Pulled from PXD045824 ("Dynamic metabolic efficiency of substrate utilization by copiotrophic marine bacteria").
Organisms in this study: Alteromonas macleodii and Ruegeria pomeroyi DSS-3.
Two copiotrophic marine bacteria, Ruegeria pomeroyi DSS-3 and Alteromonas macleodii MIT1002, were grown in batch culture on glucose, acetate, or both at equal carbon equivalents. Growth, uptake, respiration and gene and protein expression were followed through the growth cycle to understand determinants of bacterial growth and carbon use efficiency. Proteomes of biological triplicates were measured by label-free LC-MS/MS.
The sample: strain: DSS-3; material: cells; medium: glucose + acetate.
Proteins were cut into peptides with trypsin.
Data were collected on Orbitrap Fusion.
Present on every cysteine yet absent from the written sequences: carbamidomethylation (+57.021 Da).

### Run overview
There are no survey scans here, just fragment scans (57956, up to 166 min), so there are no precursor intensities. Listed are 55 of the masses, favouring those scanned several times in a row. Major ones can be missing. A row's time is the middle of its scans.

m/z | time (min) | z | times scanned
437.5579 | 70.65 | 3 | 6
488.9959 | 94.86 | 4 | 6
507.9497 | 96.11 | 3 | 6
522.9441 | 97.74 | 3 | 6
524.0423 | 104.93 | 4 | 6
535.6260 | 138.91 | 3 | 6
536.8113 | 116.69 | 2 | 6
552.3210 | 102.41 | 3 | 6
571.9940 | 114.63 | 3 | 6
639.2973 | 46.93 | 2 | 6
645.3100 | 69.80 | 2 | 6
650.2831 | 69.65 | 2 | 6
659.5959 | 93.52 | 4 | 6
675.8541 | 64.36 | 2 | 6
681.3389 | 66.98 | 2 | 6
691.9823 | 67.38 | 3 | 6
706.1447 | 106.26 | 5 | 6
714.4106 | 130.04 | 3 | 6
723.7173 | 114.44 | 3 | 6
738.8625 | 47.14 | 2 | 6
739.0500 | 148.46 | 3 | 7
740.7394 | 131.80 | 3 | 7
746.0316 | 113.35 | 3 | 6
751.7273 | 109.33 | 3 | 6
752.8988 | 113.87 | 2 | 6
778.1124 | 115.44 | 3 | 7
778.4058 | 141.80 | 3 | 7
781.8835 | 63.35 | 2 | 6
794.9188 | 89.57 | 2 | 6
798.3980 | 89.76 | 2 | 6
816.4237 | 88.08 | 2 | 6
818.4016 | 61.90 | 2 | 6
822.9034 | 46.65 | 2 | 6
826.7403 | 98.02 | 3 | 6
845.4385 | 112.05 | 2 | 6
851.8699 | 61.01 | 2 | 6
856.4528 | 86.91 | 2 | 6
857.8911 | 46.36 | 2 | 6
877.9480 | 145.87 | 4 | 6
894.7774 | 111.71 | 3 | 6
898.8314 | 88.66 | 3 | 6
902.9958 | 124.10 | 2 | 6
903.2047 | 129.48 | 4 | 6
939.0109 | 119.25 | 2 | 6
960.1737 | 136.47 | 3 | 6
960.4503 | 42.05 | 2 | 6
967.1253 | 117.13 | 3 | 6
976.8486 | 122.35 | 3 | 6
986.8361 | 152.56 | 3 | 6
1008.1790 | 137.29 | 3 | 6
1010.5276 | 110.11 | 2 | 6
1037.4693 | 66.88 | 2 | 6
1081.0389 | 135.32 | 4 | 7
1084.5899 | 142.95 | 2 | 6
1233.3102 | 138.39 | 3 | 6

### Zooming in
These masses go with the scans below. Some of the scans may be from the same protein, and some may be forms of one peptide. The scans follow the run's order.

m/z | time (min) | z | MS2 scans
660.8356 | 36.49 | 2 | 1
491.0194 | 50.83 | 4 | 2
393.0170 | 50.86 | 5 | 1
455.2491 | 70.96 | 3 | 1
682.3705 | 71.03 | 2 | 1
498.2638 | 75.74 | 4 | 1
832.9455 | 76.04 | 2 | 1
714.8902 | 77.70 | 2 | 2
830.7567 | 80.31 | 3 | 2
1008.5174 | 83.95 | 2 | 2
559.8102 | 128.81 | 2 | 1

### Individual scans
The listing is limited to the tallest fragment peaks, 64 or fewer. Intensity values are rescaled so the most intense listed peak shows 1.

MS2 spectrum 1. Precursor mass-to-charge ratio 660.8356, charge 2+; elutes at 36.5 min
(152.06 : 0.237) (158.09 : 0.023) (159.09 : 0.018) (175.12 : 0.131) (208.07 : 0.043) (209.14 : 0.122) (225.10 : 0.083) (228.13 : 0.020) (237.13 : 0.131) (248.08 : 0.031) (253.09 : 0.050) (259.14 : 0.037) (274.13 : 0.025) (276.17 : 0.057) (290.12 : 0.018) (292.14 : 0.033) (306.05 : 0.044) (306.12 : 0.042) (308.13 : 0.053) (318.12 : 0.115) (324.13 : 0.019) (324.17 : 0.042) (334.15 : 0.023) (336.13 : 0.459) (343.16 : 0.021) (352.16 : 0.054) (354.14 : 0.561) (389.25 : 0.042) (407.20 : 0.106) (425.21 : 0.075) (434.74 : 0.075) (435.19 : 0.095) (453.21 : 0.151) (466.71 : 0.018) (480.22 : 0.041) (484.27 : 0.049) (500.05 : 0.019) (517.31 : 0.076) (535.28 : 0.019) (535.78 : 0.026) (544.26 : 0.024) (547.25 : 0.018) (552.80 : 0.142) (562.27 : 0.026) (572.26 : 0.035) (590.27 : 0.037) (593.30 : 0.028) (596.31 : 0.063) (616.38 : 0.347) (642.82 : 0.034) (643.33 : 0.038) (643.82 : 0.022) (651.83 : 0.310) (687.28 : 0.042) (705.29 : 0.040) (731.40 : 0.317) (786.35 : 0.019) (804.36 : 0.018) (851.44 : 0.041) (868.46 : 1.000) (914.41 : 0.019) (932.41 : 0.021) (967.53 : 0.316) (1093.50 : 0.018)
Peptide call: ESHVHDVQITR (confident, 99%)
From: Inosine-5'-monophosphate dehydrogenase (guaB, Q5LRT5)
What each peak is:
y1 175.12
y2 276.17
y3 389.25
y4 517.31
y5 616.38
y6 731.40
y7 868.46
y7(2+) 434.74
y8 967.53
y8(2+) 484.27
y9(2+) 552.80
y10(2+) 596.31
b3 354.14
b4 453.21
b5 590.27
b6 705.29
b7 804.36
b8(2+) 466.71
y1-17 158.09
y2-17 259.14
y7-17 851.44
b3-18 336.13
b4-18 435.19
b5-18 572.26
b6-18 687.28
b7-18 786.35
b8-18 914.41
a4 425.21
a5 562.27
p-18(2+) 651.83
int(HV-28) 209.14
int(SH) 225.10
int(VQ) 228.13
int(HV) 237.13
int(HD) 253.09
int(SHV) 324.17
int(DVQ) 343.16
int(VHD) 352.16
int(HDVQ) 480.22

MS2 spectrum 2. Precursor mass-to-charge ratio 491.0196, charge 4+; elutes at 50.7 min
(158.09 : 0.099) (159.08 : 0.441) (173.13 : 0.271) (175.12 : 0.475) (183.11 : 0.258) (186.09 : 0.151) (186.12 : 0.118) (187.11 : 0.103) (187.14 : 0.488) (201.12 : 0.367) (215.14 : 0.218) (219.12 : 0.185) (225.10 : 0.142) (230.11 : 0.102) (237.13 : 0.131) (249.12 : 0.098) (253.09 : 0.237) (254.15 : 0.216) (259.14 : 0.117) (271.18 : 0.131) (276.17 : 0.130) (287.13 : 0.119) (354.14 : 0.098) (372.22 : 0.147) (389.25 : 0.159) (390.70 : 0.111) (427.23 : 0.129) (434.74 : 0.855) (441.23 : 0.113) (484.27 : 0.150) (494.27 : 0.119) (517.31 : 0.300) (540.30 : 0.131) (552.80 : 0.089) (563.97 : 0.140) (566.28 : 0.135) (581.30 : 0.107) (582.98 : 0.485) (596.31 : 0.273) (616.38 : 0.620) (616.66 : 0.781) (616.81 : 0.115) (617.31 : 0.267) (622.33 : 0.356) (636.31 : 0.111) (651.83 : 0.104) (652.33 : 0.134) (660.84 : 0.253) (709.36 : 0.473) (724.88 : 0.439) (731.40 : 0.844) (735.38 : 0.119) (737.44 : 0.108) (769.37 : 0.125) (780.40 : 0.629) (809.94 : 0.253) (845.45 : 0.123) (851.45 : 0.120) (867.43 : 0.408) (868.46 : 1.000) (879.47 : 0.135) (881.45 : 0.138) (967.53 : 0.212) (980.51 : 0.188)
Against scan 1, this peptide measures about 640.39 Da heavier. The peaks in common include that scan's y5, y6, y7, y7(2+), y8, y8(2+), y9(2+) and y10(2+).
Peptide call: ITGAGLKESHVHDVQITR (confident, 99%)
From: Inosine-5'-monophosphate dehydrogenase (guaB, Q5LRT5)
What each peak is:
y1 175.12
y2 276.17
y3 389.25
y4 517.31
y5 616.38
y6 731.40
y7 868.46
y7(2+) 434.74
y8 967.53
y8(2+) 484.27
y9(2+) 552.80
y10(2+) 596.31
y11(2+) 660.84
y12(2+) 724.88
y14(2+) 809.94
y14(3+) 540.30
y15(2+) 845.45
y15(3+) 563.97
y16(3+) 582.98
y17(3+) 616.66
b2 215.14
y1-17 158.09
y2-17 259.14
y3-17 372.22
y3-18(2+) 186.12
y11-18(2+) 651.83
b3-18 254.15
a2 187.14
int(TG) 159.08
int(GAG) 186.09
int(SH) 225.10
int(TGA) 230.11
int(HV) 237.13
int(HD) 253.09
int(TGAG) 287.13
int(ESH) 354.14
y11-18(2+) isotope 652.33

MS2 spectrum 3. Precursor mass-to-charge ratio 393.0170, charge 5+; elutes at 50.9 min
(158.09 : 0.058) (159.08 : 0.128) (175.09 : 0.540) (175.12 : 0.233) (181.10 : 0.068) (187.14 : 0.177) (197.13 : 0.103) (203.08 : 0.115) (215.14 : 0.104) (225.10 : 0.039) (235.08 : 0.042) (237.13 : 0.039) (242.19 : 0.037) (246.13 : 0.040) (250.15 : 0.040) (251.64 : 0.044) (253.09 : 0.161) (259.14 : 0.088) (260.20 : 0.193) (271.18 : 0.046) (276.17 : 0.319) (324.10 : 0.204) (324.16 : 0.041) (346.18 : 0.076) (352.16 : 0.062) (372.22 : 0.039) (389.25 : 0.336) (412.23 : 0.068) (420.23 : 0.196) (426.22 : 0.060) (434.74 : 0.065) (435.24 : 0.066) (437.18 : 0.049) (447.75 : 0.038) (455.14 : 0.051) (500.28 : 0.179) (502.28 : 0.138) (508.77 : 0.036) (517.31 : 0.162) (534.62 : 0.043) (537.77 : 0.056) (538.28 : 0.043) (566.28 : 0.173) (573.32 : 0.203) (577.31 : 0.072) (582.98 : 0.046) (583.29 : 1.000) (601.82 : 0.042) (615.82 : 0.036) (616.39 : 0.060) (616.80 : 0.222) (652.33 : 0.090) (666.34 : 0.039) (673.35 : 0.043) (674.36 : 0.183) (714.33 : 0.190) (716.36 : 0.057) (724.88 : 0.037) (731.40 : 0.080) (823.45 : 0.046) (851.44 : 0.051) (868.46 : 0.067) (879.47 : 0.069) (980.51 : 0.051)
Same neutral mass as scan 2, at another charge and at about the same time. The peaks in common include scan 2's y2, y3, y4, y6, y7, y7(2+), y12(2+) and y16(3+).
Peptide call: ITGAGLKESHVHDVQITR (confident, 99%)
From: Inosine-5'-monophosphate dehydrogenase (guaB, Q5LRT5)
What each peak is:
y1 175.12
y2 276.17
y3 389.25
y4 517.31
y6 731.40
y7 868.46
y7(2+) 434.74
y12(2+) 724.88
y16(3+) 582.98
b2 215.14
b13(2+) 673.35
y1-17 158.09
y2-17 259.14
y3-17 372.22
y4-17 500.28
y4-18(2+) 250.15
y7-17 851.44
y7-17(2+) 426.22
b2-18 197.13
a2 187.14
int(VHD) 352.16
y7(2+) isotope 435.24

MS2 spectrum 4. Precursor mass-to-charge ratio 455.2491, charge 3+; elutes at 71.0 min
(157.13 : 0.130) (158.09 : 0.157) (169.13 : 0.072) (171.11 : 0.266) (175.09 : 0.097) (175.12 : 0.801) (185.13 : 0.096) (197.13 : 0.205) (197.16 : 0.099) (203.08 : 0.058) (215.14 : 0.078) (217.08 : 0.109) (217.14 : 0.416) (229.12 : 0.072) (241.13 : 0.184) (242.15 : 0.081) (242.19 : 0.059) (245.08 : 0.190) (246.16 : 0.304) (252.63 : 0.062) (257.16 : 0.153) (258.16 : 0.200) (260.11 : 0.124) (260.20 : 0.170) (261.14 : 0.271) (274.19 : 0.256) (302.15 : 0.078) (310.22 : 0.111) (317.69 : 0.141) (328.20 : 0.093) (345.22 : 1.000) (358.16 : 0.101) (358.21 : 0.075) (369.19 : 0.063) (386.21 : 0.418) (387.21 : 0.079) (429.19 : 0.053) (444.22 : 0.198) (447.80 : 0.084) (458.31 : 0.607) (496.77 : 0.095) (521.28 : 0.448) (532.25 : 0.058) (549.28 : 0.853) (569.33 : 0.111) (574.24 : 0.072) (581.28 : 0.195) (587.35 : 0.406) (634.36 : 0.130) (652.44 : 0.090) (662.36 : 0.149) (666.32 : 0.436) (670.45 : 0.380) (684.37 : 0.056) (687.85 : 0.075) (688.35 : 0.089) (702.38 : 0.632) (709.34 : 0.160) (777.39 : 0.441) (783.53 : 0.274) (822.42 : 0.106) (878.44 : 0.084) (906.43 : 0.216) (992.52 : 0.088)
Peptide call: TRQYLDELAVR (confident, 99%)
From: Esterase-lipase (SPOA0087a, V5XJP1)
What each peak is:
y1 175.12
y2 274.19
y3 345.22
y4 458.31
y5 587.35
y6 702.38
b2 258.16
b3 386.21
b4 549.28
b5 662.36
b6 777.39
b7 906.43
y1-17 158.09
y2-17 257.16
y3-17 328.20
y6-18 684.37
b2-17 241.13
b3-17 369.19
b4-17 532.25
a4 521.28
a7 878.44
int(LA-28) 157.13
int(LA) 185.13
int(DE-28) 217.08
int(LD) 229.12
int(DE) 245.08
int(LDE) 358.16
int(DELA) 429.19
Probable second peptide in the scan: GIAMGLIQHGPDR, charge 3, m/z 455.57; its peaks: b2 171.11, b3 242.15, y4 444.22, y5 581.28, y6 709.34, y7 822.42, y9 992.52

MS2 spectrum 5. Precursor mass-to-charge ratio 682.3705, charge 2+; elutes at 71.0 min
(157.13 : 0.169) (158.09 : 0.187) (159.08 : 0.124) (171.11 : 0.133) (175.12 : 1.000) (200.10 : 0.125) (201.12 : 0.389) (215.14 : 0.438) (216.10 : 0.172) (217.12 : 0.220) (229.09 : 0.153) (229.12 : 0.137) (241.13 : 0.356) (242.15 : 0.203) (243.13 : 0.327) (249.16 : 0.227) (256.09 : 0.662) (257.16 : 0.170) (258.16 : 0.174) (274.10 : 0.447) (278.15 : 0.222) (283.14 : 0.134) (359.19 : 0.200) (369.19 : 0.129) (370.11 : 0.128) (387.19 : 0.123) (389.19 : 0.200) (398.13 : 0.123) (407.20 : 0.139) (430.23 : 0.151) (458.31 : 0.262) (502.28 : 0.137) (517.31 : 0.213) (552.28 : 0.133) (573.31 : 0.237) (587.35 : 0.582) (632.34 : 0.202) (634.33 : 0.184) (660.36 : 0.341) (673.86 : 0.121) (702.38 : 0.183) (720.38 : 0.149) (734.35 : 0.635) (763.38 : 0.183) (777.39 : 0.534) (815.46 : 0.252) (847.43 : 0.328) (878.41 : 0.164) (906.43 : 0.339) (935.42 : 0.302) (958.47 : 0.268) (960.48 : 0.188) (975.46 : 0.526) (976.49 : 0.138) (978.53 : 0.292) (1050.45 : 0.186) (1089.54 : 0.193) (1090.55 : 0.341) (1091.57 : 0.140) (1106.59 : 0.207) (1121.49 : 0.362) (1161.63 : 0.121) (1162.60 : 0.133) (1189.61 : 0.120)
Same neutral mass as scan 4, in a different charge state and at about the same time. Shared peaks include that scan's b2, b6, b7, y1, y4, y5 and y6.
Peptide call: TRQYLDELAVR (confident, 99%)
From: Esterase-lipase (SPOA0087a, V5XJP1)
What each peak is:
y1 175.12
y4 458.31
y5 587.35
y6 702.38
y7 815.46
y8 978.53
y9 1106.59
b2 258.16
b6 777.39
b7 906.43
b9 1090.55
b10 1189.61
y1-17 158.09
y2-17 257.16
b2-17 241.13
b3-17 369.19
a10 1161.63
p-17(2+) 673.86
Probable second peptide in the scan: GTDIQLGGNVEMK, charge 2, m/z 681.34; its peaks: b2 159.08, b3 274.10, y2 278.15, b4 387.19, y3 407.20, y7 734.35, y8 847.43

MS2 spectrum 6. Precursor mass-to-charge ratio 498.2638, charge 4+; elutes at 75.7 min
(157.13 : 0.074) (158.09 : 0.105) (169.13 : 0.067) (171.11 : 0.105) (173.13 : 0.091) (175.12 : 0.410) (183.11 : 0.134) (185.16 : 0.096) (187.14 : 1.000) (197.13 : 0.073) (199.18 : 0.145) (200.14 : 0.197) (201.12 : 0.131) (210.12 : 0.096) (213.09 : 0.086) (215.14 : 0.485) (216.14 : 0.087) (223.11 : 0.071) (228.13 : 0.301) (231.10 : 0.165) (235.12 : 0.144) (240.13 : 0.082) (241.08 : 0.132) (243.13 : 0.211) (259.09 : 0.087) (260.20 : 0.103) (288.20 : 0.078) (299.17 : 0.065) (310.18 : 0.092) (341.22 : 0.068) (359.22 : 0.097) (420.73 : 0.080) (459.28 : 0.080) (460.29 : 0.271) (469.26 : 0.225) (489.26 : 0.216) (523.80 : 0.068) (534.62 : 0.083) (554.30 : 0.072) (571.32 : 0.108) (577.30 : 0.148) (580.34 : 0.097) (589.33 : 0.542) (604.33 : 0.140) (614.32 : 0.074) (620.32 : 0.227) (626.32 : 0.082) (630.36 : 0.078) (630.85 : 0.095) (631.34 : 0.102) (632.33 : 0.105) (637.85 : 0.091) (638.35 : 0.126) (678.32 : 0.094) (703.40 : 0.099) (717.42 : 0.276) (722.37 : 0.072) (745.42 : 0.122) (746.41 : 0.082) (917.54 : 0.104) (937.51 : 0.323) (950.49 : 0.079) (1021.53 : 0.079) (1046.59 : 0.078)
Peptide call: LEEESKDIESLKETALR (confident, 99%)
From: Esterase-lipase (SPOA0087a, V5XJP1)
What each peak is:
y1 175.12
y2 288.20
y4 460.29
y5 589.33
y6 717.42
y6(2+) 359.22
y8 917.54
y8(2+) 459.28
y9 1046.59
y9(2+) 523.80
y10(2+) 580.34
y11(2+) 637.85
y13(2+) 745.42
y16(3+) 626.32
b2 243.13
y1-17 158.09
y5-18 571.32
a2 215.14
y11(2+) isotope 638.35

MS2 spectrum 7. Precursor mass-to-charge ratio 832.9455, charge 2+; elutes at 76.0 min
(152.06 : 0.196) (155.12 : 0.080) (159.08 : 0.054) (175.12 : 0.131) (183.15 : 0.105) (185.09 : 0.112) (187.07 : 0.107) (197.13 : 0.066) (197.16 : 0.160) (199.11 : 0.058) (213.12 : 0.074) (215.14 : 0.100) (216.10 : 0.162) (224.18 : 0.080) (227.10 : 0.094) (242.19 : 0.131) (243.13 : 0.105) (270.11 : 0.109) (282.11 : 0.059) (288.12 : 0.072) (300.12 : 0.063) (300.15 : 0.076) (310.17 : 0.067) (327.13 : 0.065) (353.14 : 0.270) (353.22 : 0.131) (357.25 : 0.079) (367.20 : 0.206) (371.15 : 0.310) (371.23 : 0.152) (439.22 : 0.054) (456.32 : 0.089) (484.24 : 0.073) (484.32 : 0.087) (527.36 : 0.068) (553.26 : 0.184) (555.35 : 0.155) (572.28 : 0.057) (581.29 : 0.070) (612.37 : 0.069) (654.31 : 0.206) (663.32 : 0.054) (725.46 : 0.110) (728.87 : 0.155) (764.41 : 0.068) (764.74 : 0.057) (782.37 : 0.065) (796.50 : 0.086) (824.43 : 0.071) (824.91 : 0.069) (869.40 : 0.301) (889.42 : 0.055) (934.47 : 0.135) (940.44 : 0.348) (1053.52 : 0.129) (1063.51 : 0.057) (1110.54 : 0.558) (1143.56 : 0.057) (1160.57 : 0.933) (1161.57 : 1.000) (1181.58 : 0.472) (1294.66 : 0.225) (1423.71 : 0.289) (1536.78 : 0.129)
Peptide call: KLELAGLASQTGEGYK (confident, 99%)
From: Esterase-lipase (SPOA0087a, V5XJP1)
What each peak is:
y2 310.17
y3 367.20
y5 553.26
y6 654.31
y7 782.37
y8 869.40
y9 940.44
y10 1053.52
y11 1110.54
y12 1181.58
y13 1294.66
y14 1423.71
y15 1536.78
b2 242.19
b3 371.23
b4 484.32
b5 555.35
b6 612.37
b7 725.46
b8 796.50
b2-18 224.18
b3-18 353.22
a5 527.36
p-17(2+) 824.43
int(AS) 159.08
int(LE-28) 215.14
int(SQ) 216.10
int(LE) 243.13
Probable second peptide in the scan: ADTTLPETGLMQTQR, charge 2, m/z 831.41; its peaks: y1 175.12, b2 187.07, b3 288.12, y5 663.32, y8 934.47, y9 1063.51, y10 1160.57

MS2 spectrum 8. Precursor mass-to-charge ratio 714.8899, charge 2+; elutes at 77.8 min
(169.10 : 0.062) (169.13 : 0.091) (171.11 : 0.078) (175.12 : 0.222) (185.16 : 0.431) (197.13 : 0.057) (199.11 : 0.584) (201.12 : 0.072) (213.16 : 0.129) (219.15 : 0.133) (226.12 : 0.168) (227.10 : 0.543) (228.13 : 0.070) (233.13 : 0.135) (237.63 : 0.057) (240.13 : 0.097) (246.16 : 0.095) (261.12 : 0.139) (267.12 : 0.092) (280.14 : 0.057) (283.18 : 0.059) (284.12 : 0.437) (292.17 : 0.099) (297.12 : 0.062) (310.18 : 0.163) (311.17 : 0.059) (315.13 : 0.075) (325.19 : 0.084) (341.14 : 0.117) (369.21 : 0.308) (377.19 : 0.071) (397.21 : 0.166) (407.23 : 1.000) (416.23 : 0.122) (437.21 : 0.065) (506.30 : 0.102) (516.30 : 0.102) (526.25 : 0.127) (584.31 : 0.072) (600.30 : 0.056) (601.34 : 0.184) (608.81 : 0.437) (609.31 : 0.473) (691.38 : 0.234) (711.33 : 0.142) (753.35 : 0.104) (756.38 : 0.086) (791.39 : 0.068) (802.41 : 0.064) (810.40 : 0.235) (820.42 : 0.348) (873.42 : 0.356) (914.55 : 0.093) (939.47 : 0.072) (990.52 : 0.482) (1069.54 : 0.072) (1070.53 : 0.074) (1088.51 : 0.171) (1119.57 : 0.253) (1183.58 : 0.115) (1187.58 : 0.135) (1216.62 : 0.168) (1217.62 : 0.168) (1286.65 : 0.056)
Peptide call: LVPEGIEGQVPYK (confident, 99%)
From: Inosine-5'-monophosphate dehydrogenase (guaB, Q5LRT5)
What each peak is:
y2 310.18
y3 407.23
y4 506.30
y6 691.38
y7 820.42
y9 990.52
y10 1119.57
y11 1216.62
y11(2+) 608.81
b2 213.16
y2-18 292.17
y7-18 802.41
y11-17(2+) 600.30
a2 185.16
int(PEG) 284.12
int(EGQ-18) 297.12
int(EGQ) 315.13
int(QVP) 325.19
int(PEGI) 397.21
int(PEGIE) 526.25
y11(2+) isotope 609.31
y11 isotope 1217.62

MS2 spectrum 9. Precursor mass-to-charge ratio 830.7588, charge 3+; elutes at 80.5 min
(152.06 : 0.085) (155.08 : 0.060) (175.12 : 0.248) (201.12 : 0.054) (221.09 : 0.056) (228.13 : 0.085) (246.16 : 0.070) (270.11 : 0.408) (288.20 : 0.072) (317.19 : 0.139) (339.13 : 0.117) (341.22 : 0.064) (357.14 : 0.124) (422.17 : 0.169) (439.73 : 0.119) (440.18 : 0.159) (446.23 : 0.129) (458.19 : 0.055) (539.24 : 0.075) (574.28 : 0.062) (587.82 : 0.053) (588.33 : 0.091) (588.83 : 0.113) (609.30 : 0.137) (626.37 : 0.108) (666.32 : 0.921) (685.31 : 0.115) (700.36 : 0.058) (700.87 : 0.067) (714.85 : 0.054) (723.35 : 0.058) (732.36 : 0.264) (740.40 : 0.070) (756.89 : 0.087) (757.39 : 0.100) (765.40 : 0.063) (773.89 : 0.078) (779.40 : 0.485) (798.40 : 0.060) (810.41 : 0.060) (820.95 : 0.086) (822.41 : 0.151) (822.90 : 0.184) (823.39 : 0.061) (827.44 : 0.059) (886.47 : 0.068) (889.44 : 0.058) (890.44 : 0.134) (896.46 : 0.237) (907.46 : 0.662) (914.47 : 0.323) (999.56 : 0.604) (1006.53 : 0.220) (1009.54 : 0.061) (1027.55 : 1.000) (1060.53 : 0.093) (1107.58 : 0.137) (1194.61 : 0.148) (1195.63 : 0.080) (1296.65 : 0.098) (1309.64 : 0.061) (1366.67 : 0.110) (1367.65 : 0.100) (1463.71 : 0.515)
Peptide call: VRQLENSSLPGDSTVQLGYEAAR (confident, 99%)
From: Esterase-lipase (SPOA0087a, V5XJP1)
What each peak is:
y1 175.12
y2 246.16
y3 317.19
y4 446.23
y5 609.30
y6 666.32
y7 779.40
y8 907.46
y9 1006.53
y10 1107.58
y11 1194.61
y12 1309.64
y13 1366.67
y14 1463.71
y14(2+) 732.36
b5 626.37
b6 740.40
b7 827.44
b8 914.47
b9 1027.55
b12 1296.65
y8-17 890.44
y14-18(2+) 723.35
b7-17 810.41
b8-18 896.46
b9-18 1009.54
a8 886.47
a9 999.56
int(PG) 155.08
int(SL) 201.12
int(GY) 221.09
int(VQ) 228.13
int(PGD) 270.11
int(VQL) 341.22
int(PGDS) 357.14
int(PGDST) 458.19

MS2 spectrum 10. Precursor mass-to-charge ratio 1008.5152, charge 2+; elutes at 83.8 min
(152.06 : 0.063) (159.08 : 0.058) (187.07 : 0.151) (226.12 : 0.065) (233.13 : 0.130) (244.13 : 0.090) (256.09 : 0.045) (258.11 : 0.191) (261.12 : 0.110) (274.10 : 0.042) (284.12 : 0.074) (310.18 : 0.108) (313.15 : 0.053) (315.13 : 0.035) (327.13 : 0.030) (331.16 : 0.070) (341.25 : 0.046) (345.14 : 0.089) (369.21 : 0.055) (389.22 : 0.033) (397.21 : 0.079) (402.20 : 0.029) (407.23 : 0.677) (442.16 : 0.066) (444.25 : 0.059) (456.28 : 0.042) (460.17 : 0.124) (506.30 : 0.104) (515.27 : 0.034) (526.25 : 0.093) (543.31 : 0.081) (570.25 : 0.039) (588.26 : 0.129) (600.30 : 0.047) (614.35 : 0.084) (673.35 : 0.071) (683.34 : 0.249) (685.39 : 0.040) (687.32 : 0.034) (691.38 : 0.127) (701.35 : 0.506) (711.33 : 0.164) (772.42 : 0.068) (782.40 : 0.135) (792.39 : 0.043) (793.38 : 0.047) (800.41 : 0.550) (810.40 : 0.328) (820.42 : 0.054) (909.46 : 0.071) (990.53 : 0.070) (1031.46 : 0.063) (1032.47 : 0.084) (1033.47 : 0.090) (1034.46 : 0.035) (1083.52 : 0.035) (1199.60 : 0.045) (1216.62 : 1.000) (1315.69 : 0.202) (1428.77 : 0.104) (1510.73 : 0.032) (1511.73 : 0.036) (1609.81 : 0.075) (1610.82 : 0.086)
Against scan 8, the neutral mass is about 587.25 Da heavier. Recurring here: scan 8's y2, y3, y4, y6, y7, y9 and y11. Moved by the same mass: scan 8's b2 to 800.41 (b8 here).
Peptide call: DAASDKLVPEGIEGQVPYK (confident, 99%)
From: Inosine-5'-monophosphate dehydrogenase (guaB, Q5LRT5)
What each peak is:
y2 310.18
y3 407.23
y4 506.30
y6 691.38
y7 820.42
y9 990.53
y11 1216.62
y12 1315.69
y13 1428.77
b2 187.07
b3 258.11
b4 345.14
b5 460.17
b6 588.26
b7 701.35
b8 800.41
b11 1083.52
b15 1510.73
b16 1609.81
y3-18 389.22
y11-17 1199.60
y11-17(2+) 600.30
b4-18 327.13
b5-18 442.16
b6-18 570.25
b7-18 683.34
b8-18 782.40
a2 159.08
a7 673.35
a8 772.42
int(PY-28) 233.13
int(DK) 244.13
int(ASD-18) 256.09
int(PY) 261.12
int(ASD) 274.10
int(PEG) 284.12
int(SDK-18) 313.15
int(EGQ) 315.13
int(SDK) 331.16
int(KLV) 341.25
int(PEGI) 397.21
int(ASDK) 402.20
int(SDKL) 444.25
int(DKLV) 456.28
int(PEGIE) 526.25
b15 isotope 1511.73
b16 isotope 1610.82

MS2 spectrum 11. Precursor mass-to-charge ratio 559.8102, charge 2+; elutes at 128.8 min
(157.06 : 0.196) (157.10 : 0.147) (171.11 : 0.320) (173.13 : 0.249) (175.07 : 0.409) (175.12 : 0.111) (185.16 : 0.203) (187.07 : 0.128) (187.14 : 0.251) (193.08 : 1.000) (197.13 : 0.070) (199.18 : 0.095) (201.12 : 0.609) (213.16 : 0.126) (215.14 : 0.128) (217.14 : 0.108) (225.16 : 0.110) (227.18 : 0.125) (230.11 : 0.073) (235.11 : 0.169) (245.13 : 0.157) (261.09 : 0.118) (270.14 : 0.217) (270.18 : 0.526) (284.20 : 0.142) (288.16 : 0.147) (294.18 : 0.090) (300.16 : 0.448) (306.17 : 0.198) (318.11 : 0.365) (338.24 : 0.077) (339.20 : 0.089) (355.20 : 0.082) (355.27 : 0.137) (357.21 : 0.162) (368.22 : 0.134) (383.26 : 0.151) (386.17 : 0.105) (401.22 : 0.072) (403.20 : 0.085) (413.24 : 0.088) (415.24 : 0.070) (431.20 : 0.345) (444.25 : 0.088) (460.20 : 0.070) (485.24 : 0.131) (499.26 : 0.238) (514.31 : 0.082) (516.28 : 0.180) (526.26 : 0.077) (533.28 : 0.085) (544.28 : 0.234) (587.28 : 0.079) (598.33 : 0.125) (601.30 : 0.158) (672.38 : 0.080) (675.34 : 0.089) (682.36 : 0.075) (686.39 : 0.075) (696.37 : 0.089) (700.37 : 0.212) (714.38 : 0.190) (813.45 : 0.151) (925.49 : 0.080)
Peptide call: LGEMLLGVLSS (confident, 99%)
From: Esterase-lipase (SPOA0087a, V5XJP1)
What each peak is:
y2 193.08
y3 306.17
b2 171.11
b3 300.16
b4 431.20
b5 544.28
b7 714.38
b8 813.45
y2-18 175.07
y3-18 288.16
y5-18 444.25
b7-18 696.37
a4 403.20
a5 516.28
a7 686.39
int(LGV) 270.18
int(LLG) 284.20
int(GEM) 318.11
int(GVLS) 357.21
int(LLGV) 383.26
int(MLLG) 415.24

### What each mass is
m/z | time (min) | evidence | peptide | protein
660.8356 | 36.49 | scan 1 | ESHVHDVQITR | guaB
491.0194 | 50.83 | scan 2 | ITGAGLKESHVHDVQITR | guaB
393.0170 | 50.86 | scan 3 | ITGAGLKESHVHDVQITR | guaB
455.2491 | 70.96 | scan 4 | TRQYLDELAVR | Esterase-lipase (V5XJP1)
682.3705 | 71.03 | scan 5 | TRQYLDELAVR | Esterase-lipase (V5XJP1)
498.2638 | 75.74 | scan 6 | LEEESKDIESLKETALR | Esterase-lipase (V5XJP1)
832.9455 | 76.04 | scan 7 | KLELAGLASQTGEGYK | Esterase-lipase (V5XJP1)
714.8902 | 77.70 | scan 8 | LVPEGIEGQVPYK | guaB
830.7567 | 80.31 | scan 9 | VRQLENSSLPGDSTVQLGYEAAR | Esterase-lipase (V5XJP1)
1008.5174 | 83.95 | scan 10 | DAASDKLVPEGIEGQVPYK | guaB
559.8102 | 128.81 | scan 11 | LGEMLLGVLSS | Esterase-lipase (V5XJP1)

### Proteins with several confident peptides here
- Scans 1, 2, 3, 8 and 10: 4 peptides of Inosine-5'-monophosphate dehydrogenase (guaB, Q5LRT5). These scans cover residues 401-419 and 457-474 of its 482 residues.
- Scans 4, 5, 6, 7, 9 and 11: 5 peptides of Esterase-lipase (SPOA0087a, V5XJP1). These scans cover residues 76-109, 180-212 and 216-226 of its 226 residues.